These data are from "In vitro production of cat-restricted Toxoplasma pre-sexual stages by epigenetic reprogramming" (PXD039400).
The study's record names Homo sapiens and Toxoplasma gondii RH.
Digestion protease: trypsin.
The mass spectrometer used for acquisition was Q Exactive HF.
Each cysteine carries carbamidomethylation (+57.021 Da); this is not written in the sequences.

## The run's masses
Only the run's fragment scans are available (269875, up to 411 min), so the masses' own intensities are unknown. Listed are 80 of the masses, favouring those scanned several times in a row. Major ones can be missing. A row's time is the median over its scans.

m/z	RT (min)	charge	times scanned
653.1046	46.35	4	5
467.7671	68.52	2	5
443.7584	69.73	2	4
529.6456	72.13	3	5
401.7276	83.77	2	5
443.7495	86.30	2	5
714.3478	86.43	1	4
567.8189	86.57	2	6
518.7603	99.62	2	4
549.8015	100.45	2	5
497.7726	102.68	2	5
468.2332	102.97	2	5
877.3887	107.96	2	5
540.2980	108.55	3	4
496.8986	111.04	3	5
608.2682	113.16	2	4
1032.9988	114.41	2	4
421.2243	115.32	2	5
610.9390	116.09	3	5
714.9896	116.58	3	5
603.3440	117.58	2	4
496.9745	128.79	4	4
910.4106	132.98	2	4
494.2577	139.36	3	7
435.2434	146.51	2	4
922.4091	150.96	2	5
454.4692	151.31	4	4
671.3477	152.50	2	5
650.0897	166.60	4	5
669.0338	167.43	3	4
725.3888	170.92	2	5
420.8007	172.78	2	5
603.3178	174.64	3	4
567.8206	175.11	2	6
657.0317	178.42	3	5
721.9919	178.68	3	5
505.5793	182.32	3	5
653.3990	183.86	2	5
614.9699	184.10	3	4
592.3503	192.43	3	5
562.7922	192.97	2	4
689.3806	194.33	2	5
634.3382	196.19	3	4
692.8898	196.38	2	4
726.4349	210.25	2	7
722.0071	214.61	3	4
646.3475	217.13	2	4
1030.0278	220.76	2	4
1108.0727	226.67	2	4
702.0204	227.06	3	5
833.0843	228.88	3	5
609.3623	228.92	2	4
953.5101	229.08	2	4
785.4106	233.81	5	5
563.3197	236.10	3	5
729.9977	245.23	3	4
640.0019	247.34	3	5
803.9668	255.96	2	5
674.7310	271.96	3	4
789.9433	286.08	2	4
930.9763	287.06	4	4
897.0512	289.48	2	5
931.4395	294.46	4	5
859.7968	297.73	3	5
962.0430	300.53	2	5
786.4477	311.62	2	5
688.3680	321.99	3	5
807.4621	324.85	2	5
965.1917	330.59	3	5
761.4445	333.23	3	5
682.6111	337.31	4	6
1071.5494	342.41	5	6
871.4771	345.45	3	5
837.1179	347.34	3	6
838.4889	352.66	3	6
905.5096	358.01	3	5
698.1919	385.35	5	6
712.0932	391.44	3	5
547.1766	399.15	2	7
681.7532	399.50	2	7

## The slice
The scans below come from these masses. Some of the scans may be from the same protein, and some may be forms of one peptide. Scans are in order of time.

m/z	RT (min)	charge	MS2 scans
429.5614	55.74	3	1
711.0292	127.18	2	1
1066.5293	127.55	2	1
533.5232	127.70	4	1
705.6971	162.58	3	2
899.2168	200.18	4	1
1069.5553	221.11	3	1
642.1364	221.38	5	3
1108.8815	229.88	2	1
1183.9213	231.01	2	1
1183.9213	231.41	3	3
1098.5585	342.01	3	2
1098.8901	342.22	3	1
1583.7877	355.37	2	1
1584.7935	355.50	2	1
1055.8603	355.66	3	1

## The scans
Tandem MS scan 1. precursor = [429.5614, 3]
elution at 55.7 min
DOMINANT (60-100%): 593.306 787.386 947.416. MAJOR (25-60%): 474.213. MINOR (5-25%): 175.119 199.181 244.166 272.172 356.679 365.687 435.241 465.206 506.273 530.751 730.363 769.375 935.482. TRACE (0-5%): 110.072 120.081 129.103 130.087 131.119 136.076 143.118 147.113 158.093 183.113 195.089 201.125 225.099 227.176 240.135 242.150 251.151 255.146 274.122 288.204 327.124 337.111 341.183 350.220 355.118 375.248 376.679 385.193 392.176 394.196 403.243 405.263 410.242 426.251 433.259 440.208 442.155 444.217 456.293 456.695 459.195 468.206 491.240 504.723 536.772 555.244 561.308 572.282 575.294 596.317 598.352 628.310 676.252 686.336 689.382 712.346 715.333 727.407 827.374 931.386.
Annotation: 175.12 y1 +R, 272.17 y2 +P, 506.27 y4 +AY, 593.31 y5 +S, 730.36 y6 +H, 365.69 y6(2+), 787.39 y7 +G, 394.20 y7(2+), 947.42 y8 +C, 474.21 y8(2+), 530.75 y9(2+) +I, 227.18 b2 +LI, 158.09 y1-17, 255.15 y2-17, 575.29 y5-18, 356.68 y6-18(2+), 769.38 y7-18, 385.19 y7-18(2+), 465.21 y8-18(2+), 199.18 a2, 195.09 internal GH, 225.10 internal HS, 274.12 internal IC, 355.12 internal CGH, 442.16 internal CGHS, 468.21 internal ICGH, 110.07 immonium H, 136.08 immonium Y
Likeliest peptide: LIICGHSAYPR
Est. probability: 0.99
Not ruled out: -
Protein: Serine hydroxymethyltransferase (BN1205_063010, B9Q6U0, Toxoplasma gondii)

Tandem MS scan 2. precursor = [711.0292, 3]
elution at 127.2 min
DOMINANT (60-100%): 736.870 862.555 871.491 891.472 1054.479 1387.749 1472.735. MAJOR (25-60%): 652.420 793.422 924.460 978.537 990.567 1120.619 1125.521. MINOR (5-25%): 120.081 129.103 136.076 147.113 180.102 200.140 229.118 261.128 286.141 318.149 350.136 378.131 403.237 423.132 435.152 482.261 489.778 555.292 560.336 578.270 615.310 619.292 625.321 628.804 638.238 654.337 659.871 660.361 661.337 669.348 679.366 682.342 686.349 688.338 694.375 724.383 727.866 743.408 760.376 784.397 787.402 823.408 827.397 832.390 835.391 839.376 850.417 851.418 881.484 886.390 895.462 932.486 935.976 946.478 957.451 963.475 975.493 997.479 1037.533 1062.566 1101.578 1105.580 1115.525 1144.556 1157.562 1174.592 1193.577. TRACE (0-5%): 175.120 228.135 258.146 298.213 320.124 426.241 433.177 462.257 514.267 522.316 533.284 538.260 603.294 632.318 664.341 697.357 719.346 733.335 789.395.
Annotation: 147.11 y1 +K, 482.26 y4 +YTA, 686.35 y6 +GF, 823.41 y7 +H, 924.46 y8 +T, 1037.53 y9 +L, 1174.59 y10 +H, 688.34 y13(2+) +SGG, 1472.74 y14 +P, 736.87 y14(2+), 793.42 y15(2+) +L, 935.98 y18(2+) +GLD, 261.13 b2 +IM(+15.99), 318.15 b3 +G, 957.45 b18(2+), 129.10 y1-18, 200.14 y2-18, 1157.56 y10-17, 727.87 y14-18(2+), 784.40 y15-18(2+), 286.14 internal GLD, 433.18 internal M(+15.99)GLD, 120.08 immonium F, 136.08 immonium Y
Likeliest peptide: IM(+15.99)GLDLPSGGHLTHGFYTAK
Est. probability: 0.99
Not ruled out: -
Protein: Serine hydroxymethyltransferase (BN1205_063010, B9Q6U0, Toxoplasma gondii)

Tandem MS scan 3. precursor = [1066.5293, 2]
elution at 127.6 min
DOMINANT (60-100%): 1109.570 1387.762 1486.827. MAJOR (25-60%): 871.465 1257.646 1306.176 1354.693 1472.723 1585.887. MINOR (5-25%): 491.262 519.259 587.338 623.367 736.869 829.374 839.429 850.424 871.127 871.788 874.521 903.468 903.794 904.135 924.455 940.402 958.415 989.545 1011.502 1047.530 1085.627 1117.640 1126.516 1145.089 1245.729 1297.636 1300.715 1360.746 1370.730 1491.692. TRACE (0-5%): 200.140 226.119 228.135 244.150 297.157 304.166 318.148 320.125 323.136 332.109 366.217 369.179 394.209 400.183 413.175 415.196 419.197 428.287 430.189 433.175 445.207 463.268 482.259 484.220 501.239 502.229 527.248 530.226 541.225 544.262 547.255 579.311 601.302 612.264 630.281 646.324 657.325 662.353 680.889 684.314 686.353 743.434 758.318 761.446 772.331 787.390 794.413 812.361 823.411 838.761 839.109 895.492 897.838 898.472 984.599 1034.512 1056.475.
Annotation: 482.26 y4, 686.35 y6 +GF, 823.41 y7 +H, 924.46 y8 +T, 1472.72 y14, 736.87 y14(2+), 318.15 b3 +IM(+15.99)G, 200.14 y2-18, 898.47 y17-18(2+)
Likeliest peptide: IM(+15.99)GLDLPSGGHLTHGFYTAK isolated at M+1
Est. probability: 0.30
Not ruled out: other [0.70]
Protein: Serine hydroxymethyltransferase (BN1205_063010, B9Q6U0, Toxoplasma gondii), if the peptide is right

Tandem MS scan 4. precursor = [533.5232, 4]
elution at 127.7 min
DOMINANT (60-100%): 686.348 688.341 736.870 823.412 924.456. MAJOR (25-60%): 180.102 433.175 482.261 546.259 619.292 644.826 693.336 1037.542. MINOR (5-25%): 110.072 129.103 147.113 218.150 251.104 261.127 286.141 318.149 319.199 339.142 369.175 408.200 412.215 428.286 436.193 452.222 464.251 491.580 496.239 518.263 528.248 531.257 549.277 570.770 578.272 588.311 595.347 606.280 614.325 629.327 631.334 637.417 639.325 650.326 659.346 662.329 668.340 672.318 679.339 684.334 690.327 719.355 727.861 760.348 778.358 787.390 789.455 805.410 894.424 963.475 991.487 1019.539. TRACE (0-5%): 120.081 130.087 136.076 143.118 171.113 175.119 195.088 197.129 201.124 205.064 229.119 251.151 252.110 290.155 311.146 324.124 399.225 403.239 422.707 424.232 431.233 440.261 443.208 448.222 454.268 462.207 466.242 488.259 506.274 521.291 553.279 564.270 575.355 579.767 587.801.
The same neutral mass as scan 2, at another charge. Shared peaks include that scan's y1, y4, y6, y7, y8, y9, y13(2+) and y14(2+).
Annotation: 147.11 y1 +K, 218.15 y2 +A, 319.20 y3 +T, 482.26 y4 +Y, 629.33 y5 +F, 686.35 y6 +G, 823.41 y7 +H, 412.22 y7(2+), 924.46 y8 +T, 1037.54 y9 +L, 587.80 y10(2+) +H, 644.83 y12(2+) +GG, 688.34 y13(2+) +S, 736.87 y14(2+) +P, 491.58 y14(3+), 261.13 b2 +IM(+15.99), 318.15 b3 +G, 431.23 b4 +L, 546.26 b5 +D, 659.35 b6 +L, 662.33 b19(3+), 129.10 y1-18, 130.09 y1-17, 201.12 y2-17, 464.25 y4-18, 668.34 y6-18, 805.41 y7-18, 1019.54 y9-18, 679.34 y13-18(2+), 727.86 y14-18(2+), 197.13 b2-64, 528.25 b5-18, 595.35 b6-64, 290.16 a3, 403.24 a4, 518.26 a5, 143.12 internal GL-28, 171.11 internal GL, 195.09 internal GH, 205.06 internal M(+15.99)G, 229.12 internal LD, 251.15 internal HL, 252.11 internal GGH, 286.14 internal GLD, 339.14 internal SGGH, 399.23 internal GLDL, 433.18 internal M(+15.99)GLD, 436.19 internal PSGGH, 549.28 internal PSGGHL, 110.07 immonium H, 120.08 immonium F, 136.08 immonium Y
Likeliest peptide: IM(+15.99)GLDLPSGGHLTHGFYTAK
Est. probability: 0.99
Not ruled out: -
Protein: Serine hydroxymethyltransferase (BN1205_063010, B9Q6U0, Toxoplasma gondii)

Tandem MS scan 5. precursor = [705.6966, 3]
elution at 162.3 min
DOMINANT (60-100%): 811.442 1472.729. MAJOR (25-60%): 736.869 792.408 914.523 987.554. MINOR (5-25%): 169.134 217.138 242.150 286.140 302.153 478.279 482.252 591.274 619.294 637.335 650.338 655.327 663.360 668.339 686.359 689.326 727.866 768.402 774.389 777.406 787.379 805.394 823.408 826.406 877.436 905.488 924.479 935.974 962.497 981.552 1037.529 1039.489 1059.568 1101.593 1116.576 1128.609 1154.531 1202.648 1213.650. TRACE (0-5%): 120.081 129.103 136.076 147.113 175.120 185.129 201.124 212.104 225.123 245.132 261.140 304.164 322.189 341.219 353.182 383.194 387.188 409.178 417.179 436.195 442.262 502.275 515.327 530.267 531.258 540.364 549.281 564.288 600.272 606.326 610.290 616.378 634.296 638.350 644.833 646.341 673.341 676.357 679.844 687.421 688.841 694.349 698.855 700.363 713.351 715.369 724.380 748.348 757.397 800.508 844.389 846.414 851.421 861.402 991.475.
Relative to scan 4, the neutral mass is about 16.00 Da lighter. The peaks in common include that scan's y1, y6, y7, y9, y12(2+) and y14(2+). Moved by the same mass: that scan's b2 to 245.13, b3 to 302.15, b5 to 530.27.
Annotation: 147.11 y1 +K, 686.36 y6, 823.41 y7 +H, 1037.53 y9 +LT, 644.83 y12(2+) +GGH, 1472.73 y14 +PS, 736.87 y14(2+), 935.97 y18(2+), 245.13 b2 +IM, 302.15 b3 +G, 530.27 b5 +LD, 715.37 b14(2+), 129.10 y1-18, 201.12 y2-17, 668.34 y6-18, 805.39 y7-18, 727.87 y14-18(2+), 217.14 a2, 286.14 internal GLD, 417.18 internal MGLD, 436.20 internal PSGGH, 549.28 internal PSGGHL, 120.08 immonium F, 136.08 immonium Y
Likeliest peptide: IMGLDLPSGGHLTHGFYTAK
Est. probability: 0.99
Not ruled out: -
Protein: Serine hydroxymethyltransferase (BN1205_063010, B9Q6U0, Toxoplasma gondii)

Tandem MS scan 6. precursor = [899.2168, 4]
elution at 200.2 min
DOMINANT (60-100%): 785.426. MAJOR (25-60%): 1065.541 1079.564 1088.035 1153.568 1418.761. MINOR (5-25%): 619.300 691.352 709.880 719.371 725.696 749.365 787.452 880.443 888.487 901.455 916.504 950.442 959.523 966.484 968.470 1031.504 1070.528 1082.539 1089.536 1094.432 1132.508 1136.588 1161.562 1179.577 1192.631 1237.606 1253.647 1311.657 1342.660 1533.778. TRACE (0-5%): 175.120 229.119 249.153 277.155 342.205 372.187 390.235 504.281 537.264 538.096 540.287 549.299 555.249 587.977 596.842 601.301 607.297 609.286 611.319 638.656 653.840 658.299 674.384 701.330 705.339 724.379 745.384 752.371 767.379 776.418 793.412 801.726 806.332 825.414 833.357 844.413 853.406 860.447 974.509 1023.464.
Annotation: 674.38 y5, 787.45 y6 +L, 916.50 y7 +E, 1079.56 y8 +Y, 540.29 y8(2+), 596.84 y9(2+) +L, 1418.76 y11 +PE, 709.88 y11(2+), 1533.78 y12 +D, 767.38 y12(2+), 555.25 b11(2+), 1237.61 b12 +K, 619.30 b12(2+), 724.38 b14(2+) +PL, 880.44 b17(2+) +QAL, 966.48 b19(2+) +AT, 1088.04 b21(2+) +QD, 725.70 b21(3+), 1136.59 b22(2+) +P, 833.36 b8-17
Likeliest peptide: HGEEGSRPTGTKPLQALATQDPELYELLREEK isolated at M+1
Est. probability: 0.90
Not ruled out: -
Protein: Serine hydroxymethyltransferase (BN1205_063010, B9Q6U0, Toxoplasma gondii)

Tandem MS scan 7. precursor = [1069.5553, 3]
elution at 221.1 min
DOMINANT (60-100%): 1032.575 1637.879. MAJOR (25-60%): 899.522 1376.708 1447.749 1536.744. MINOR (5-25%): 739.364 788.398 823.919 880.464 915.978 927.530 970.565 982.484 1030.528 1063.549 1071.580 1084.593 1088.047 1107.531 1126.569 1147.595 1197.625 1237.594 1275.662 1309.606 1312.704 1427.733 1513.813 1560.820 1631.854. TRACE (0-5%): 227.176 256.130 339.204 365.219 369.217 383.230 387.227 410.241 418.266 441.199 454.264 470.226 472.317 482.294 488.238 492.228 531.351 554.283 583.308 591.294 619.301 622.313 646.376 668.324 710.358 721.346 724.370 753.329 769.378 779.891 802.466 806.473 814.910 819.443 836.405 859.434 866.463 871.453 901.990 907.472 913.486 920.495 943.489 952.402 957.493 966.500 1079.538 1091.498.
Annotation: 806.47 y6, 1032.58 y8 +PE, 1147.60 y9 +D, 1275.66 y10 +Q, 1376.71 y11 +T, 1560.82 y13 +LA, 1631.85 y14 +A, 753.33 b7, 1237.59 b12, 619.30 b12(2+), 1447.75 b14 +PL, 724.37 b14(2+), 788.40 b15(2+) +Q, 823.92 b16(2+) +A, 880.46 b17(2+) +L, 915.98 b18(2+) +A, 966.50 b19(2+) +T, 1030.53 b20(2+) +Q, 1088.05 b21(2+) +D, 1091.50 b11-18, 779.89 b15-17(2+), 814.91 b16-18(2+), 871.45 b17-18(2+), 907.47 b18-17(2+), 957.49 b19-18(2+), 1079.54 b21-17(2+), 1063.55 prec-18(3+), 256.13 internal PTG, 339.20 internal PLQ, 410.24 internal PLQA
Likeliest peptide: HGEEGSRPTGTKPLQALATQDPELYELLR
Est. probability: 0.90
Not ruled out: -
Protein: Serine hydroxymethyltransferase (BN1205_063010, B9Q6U0, Toxoplasma gondii)
Probably mixed in: LLSSVPIDDLNAPGVDIGTLK (2+, m/z 1069.09): 227.18 b2, 418.27 y4, 531.35 y5, 646.38 y6, 802.47 y8, 899.52 y9, 970.57 y10, 1427.73 y14, 1637.88 y16

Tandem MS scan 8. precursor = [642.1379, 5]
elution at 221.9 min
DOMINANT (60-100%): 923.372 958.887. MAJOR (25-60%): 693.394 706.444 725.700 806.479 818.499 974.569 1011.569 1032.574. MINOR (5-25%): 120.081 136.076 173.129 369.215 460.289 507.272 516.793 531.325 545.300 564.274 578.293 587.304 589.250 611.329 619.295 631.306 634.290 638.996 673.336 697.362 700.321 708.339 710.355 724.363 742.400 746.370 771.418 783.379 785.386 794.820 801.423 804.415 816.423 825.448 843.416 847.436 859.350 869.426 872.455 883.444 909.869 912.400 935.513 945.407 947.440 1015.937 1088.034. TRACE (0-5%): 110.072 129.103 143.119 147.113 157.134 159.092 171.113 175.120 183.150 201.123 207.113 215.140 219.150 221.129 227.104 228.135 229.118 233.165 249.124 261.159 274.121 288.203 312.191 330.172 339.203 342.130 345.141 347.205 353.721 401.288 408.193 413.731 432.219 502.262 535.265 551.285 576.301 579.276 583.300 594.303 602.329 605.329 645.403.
Same neutral mass as scan 7, in a different charge state. Recurring here: that scan's b12(2+), b14(2+), b21(2+), y6 and y8.
Annotation: 175.12 y1 +R, 288.20 y2 +L, 401.29 y3 +L, 693.39 y5 +YE, 347.21 y5(2+), 806.48 y6 +L, 935.51 y7 +E, 1032.57 y8 +P, 516.79 y8(2+), 816.42 y14(2+), 619.30 b12(2+), 724.36 b14(2+) +PL, 587.30 b17(3+) +QAL, 1088.03 b21(2+), 725.70 b21(3+), 339.20 internal PLQ, 342.13 internal DPE, 345.14 internal TQD, 110.07 immonium H, 136.08 immonium Y
Likeliest peptide: HGEEGSRPTGTKPLQALATQDPELYELLR
Est. probability: 0.90
Not ruled out: -
Protein: Serine hydroxymethyltransferase (BN1205_063010, B9Q6U0, Toxoplasma gondii)

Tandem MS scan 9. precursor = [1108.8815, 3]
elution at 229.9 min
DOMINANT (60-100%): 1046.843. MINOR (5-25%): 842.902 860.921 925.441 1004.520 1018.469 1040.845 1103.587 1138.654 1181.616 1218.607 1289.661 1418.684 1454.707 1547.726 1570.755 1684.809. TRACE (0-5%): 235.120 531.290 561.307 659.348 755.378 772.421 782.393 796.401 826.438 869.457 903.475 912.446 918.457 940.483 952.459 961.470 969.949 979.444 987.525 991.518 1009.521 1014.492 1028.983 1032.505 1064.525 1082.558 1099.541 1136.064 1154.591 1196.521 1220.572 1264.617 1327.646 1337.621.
Annotation: 531.29 y5, 659.35 y6 +Q, 772.42 y7 +L, 903.48 y8 +M, 1004.52 y9 +T, 1103.59 y10 +V, 1218.61 y11 +D, 1289.66 y12 +A, 1418.68 y13 +E, 1547.73 y14 +E, 1684.81 y15 +H, 842.90 y15(2+), 979.44 y18(2+) +GTD, 1028.98 y19(2+) +V, 1220.57 y24(2+), 1337.62 y26(2+) +FS, 1014.49 y30(3+), 1046.84 y31(3+) +P, 925.44 b10-17
Likeliest peptide: SVPPVGNFSGLAAAVGTDHEEADVTMLQSATPR
Est. probability: 0.90
Not ruled out: -
Protein: Serine hydroxymethyltransferase (BN1205_063010, B9Q6U0, Toxoplasma gondii)

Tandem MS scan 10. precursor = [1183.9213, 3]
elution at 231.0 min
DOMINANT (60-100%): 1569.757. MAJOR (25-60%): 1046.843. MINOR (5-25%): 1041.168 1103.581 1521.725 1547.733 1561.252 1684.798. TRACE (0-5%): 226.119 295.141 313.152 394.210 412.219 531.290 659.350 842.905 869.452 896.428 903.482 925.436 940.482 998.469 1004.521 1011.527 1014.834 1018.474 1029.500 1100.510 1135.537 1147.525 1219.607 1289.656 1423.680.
Against scan 9, the neutral mass is about 225.12 Da heavier. The peaks in common include scan 9's y6, y8, y9, y10, y12, y14, y15 and y15(2+).
Annotation: 531.29 y5, 659.35 y6 +Q, 903.48 y8 +ML, 1004.52 y9 +T, 1103.58 y10 +V, 1289.66 y12 +AD, 1547.73 y14 +EE, 1684.80 y15 +H, 842.91 y15(2+), 1135.54 y22(2+), 1569.76 y31(2+), 226.12 b2 +PQ, 313.15 b3 +S, 412.22 b4 +V, 1561.25 y31-17(2+), 295.14 b3-18, 394.21 b4-18
Likeliest peptide: PQSVPPVGNFSGLAAAVGTDHEEADVTMLQSATPR
Est. probability: 0.90
Not ruled out: -
Protein: Serine hydroxymethyltransferase (BN1205_063010, B9Q6U0, Toxoplasma gondii)

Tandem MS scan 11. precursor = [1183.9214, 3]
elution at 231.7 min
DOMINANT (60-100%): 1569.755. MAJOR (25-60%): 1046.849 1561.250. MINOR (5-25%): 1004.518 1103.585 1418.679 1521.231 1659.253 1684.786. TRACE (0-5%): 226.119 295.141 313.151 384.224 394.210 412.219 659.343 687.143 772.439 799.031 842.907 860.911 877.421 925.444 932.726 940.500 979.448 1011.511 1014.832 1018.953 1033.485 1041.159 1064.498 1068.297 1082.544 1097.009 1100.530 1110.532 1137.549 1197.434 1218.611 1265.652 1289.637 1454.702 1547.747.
Same precursor as scan 10. Recurring here: scan 10's y6, y9, y10, y12, y14, y15, y15(2+) and y31(2+).
Annotation: 659.34 y6, 772.44 y7 +L, 1004.52 y9 +TM, 1103.59 y10 +V, 1218.61 y11 +D, 1289.64 y12 +A, 1418.68 y13 +E, 1547.75 y14 +E, 1684.79 y15 +H, 842.91 y15(2+), 979.45 y18(2+) +GTD, 1064.50 y20(2+) +AV, 1521.23 y30(2+), 1569.76 y31(2+) +P, 226.12 b2 +PQ, 313.15 b3 +S, 412.22 b4 +V, 1561.25 y31-17(2+), 295.14 b3-18, 394.21 b4-18, 384.22 a4
Likeliest peptide: PQSVPPVGNFSGLAAAVGTDHEEADVTMLQSATPR
Est. probability: 0.90
Not ruled out: -
Protein: Serine hydroxymethyltransferase (BN1205_063010, B9Q6U0, Toxoplasma gondii)

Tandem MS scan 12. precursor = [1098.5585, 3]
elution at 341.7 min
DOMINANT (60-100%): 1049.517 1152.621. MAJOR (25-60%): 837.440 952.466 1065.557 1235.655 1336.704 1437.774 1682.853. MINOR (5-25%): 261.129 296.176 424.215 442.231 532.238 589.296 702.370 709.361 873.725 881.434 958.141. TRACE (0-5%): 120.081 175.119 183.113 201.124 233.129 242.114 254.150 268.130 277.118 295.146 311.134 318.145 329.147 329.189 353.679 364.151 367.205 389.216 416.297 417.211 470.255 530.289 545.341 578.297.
Annotation: 416.30 y3 +LRK, 545.34 y4 +E, 837.44 y6 +YE, 952.47 y7 +D, 1065.56 y8 +I, 1235.66 y10 +GL, 1336.70 y11 +T, 1437.77 y12 +T, 1049.52 y18(2+), 201.12 b2 +IS, 183.11 b2-18, 254.15 b3-18, 442.23 b5-18, 702.37 b7-18, 277.12 internal FE, 295.15 internal FF, 318.15 internal PYG, 364.15 internal FES, 417.21 internal PYGV, 532.24 internal PYGVD, 120.08 immonium F
Likeliest peptide: ISATSIFFESLPYGVDETTGLIDYEELRK
Est. probability: 0.90
Not ruled out: -
Protein: Serine hydroxymethyltransferase (BN1205_063010, B9Q6U0, Toxoplasma gondii)

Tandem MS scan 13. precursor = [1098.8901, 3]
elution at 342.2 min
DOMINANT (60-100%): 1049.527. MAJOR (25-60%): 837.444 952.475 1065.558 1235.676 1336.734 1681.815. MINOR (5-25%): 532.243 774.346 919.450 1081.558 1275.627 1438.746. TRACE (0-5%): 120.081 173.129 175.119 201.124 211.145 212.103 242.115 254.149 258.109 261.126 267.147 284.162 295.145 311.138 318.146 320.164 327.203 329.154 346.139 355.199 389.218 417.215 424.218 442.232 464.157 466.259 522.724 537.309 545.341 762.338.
Annotation: 545.34 y4, 837.44 y6 +YE, 952.48 y7 +D, 1065.56 y8 +I, 1235.68 y10 +GL, 1336.73 y11 +T, 1681.82 y14 +DET, 919.45 y16(2+) +GV, 1049.53 y18(2+) +PY, 201.12 b2 +IS, 254.15 b3-18, 355.20 b4-18, 442.23 b5-18, 1438.75 b13-18, 173.13 a2, 211.15 internal LP, 261.13 internal PY, 267.15 internal FF-28, 295.15 internal FF, 318.15 internal PYG, 417.22 internal PYGV, 532.24 internal PYGVD, 120.08 immonium F
Likeliest peptide: ISATSIFFESLPYGVDETTGLIDYEELRK isolated at M+1
Est. probability: 0.90
Not ruled out: -
Protein: Serine hydroxymethyltransferase (BN1205_063010, B9Q6U0, Toxoplasma gondii)

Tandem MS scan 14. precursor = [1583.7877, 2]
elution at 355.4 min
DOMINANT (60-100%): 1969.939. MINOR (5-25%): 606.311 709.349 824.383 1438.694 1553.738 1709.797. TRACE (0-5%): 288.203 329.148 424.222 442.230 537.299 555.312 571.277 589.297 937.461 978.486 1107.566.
Annotation: 288.20 y2 +LR, 709.35 y5 +YEE, 824.38 y6 +D, 937.46 y7 +I, 1107.57 y9 +GL, 1438.69 y12 +ETT, 1553.74 y13 +D, 1969.94 y17, 442.23 b5-18, 555.31 b6-18, 978.49 b9-18
Likeliest peptide: ISATSIFFESLPYGVDETTGLIDYEELR isolated at M+1
Est. probability: 0.90
Not ruled out: -
Protein: Serine hydroxymethyltransferase (BN1205_063010, B9Q6U0, Toxoplasma gondii)

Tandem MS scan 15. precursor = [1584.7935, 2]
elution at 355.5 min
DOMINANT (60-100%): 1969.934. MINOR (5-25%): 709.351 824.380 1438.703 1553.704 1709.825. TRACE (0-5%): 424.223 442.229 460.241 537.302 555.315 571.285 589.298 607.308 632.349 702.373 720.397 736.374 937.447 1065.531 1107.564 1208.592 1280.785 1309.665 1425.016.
Annotation: 709.35 y5, 824.38 y6 +D, 1107.56 y9 +GLI, 1309.67 y11 +TT, 1438.70 y12 +E, 1709.83 y15 +GVD, 1969.93 y17 +PY, 460.24 b5, 720.40 b7 +IF, 442.23 b5-18, 555.32 b6-18, 1065.53 b10-18
Likeliest peptide: ISATSIFFESLPYGVDETTGLIDYEELR isolated at M+3
Est. probability: 0.90
Not ruled out: -
Protein: Serine hydroxymethyltransferase (BN1205_063010, B9Q6U0, Toxoplasma gondii)

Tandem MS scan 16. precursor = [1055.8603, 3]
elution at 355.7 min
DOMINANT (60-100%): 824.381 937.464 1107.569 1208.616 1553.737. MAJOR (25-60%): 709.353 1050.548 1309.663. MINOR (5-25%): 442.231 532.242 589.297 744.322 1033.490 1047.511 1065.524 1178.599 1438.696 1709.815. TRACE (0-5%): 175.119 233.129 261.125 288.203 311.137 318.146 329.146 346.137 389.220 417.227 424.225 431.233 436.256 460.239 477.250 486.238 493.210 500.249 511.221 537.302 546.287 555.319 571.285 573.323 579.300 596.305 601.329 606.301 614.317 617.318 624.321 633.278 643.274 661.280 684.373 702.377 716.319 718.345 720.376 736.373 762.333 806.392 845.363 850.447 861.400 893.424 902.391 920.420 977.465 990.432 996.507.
Against scan 12, this peptide measures about 128.09 Da lighter. Shifted by that mass: that scan's y3 to 288.20 (y2 here), y6 to 709.35 (y5 here), y7 to 824.38 (y6 here), y8 to 937.46 (y7 here), y10 to 1107.57 (y9 here).
Annotation: 175.12 y1 +R, 288.20 y2 +L, 546.29 y4 +EE, 709.35 y5 +Y, 824.38 y6 +D, 937.46 y7 +I, 1050.55 y8 +L, 1107.57 y9 +G, 1208.62 y10 +T, 1309.66 y11 +T, 1438.70 y12 +E, 1553.74 y13 +D, 1709.82 y15 +GV, 460.24 b5, 573.32 b6 +I, 996.51 b9 +FFE, 596.31 y10-17(2+), 442.23 b5-18, 555.32 b6-18, 702.38 b7-18, 1065.52 b10-18, 233.13 internal PY-28, 261.13 internal PY, 318.15 internal PYG, 511.22 internal FFES, 532.24 internal PYGVD, 661.28 internal PYGVDE
Likeliest peptide: ISATSIFFESLPYGVDETTGLIDYEELR
Est. probability: 0.99
Not ruled out: -
Protein: Serine hydroxymethyltransferase (BN1205_063010, B9Q6U0, Toxoplasma gondii)

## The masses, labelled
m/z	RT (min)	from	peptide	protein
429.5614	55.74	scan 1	LIICGHSAYPR	Serine hydroxymethyltransferase (B9Q6U0)
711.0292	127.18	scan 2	IM(+15.99)GLDLPSGGHLTHGFYTAK	Serine hydroxymethyltransferase (B9Q6U0)
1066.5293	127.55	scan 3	IM(+15.99)GLDLPSGGHLTHGFYTAK isolated at M+1 (only a guess)	Serine hydroxymethyltransferase (B9Q6U0), if the peptide is right
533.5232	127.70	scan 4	IM(+15.99)GLDLPSGGHLTHGFYTAK	Serine hydroxymethyltransferase (B9Q6U0)
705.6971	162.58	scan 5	IMGLDLPSGGHLTHGFYTAK	Serine hydroxymethyltransferase (B9Q6U0)
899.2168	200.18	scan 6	HGEEGSRPTGTKPLQALATQDPELYELLREEK isolated at M+1	Serine hydroxymethyltransferase (B9Q6U0)
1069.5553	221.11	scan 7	HGEEGSRPTGTKPLQALATQDPELYELLR	Serine hydroxymethyltransferase (B9Q6U0)
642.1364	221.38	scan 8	HGEEGSRPTGTKPLQALATQDPELYELLR	Serine hydroxymethyltransferase (B9Q6U0)
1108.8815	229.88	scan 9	SVPPVGNFSGLAAAVGTDHEEADVTMLQSATPR	Serine hydroxymethyltransferase (B9Q6U0)
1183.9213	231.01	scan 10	PQSVPPVGNFSGLAAAVGTDHEEADVTMLQSATPR	Serine hydroxymethyltransferase (B9Q6U0)
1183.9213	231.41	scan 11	PQSVPPVGNFSGLAAAVGTDHEEADVTMLQSATPR	Serine hydroxymethyltransferase (B9Q6U0)
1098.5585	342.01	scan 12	ISATSIFFESLPYGVDETTGLIDYEELRK	Serine hydroxymethyltransferase (B9Q6U0)
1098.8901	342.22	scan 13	ISATSIFFESLPYGVDETTGLIDYEELRK isolated at M+1	Serine hydroxymethyltransferase (B9Q6U0)
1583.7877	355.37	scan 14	ISATSIFFESLPYGVDETTGLIDYEELR isolated at M+1	Serine hydroxymethyltransferase (B9Q6U0)
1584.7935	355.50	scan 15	ISATSIFFESLPYGVDETTGLIDYEELR isolated at M+3	Serine hydroxymethyltransferase (B9Q6U0)
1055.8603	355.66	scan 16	ISATSIFFESLPYGVDETTGLIDYEELR	Serine hydroxymethyltransferase (B9Q6U0)

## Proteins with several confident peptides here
- Scans 1, 2, 4, 5, 6, 7, 8, 9, 10, 11, 12, 13, 14, 15 and 16: 8 peptides of Serine hydroxymethyltransferase (BN1205_063010, B9Q6U0, Toxoplasma gondii). These scans cover residues 98-132, 138-169, 266-285, 288-316 and 325-335 of its 595 residues. Scan 3 may belong here too.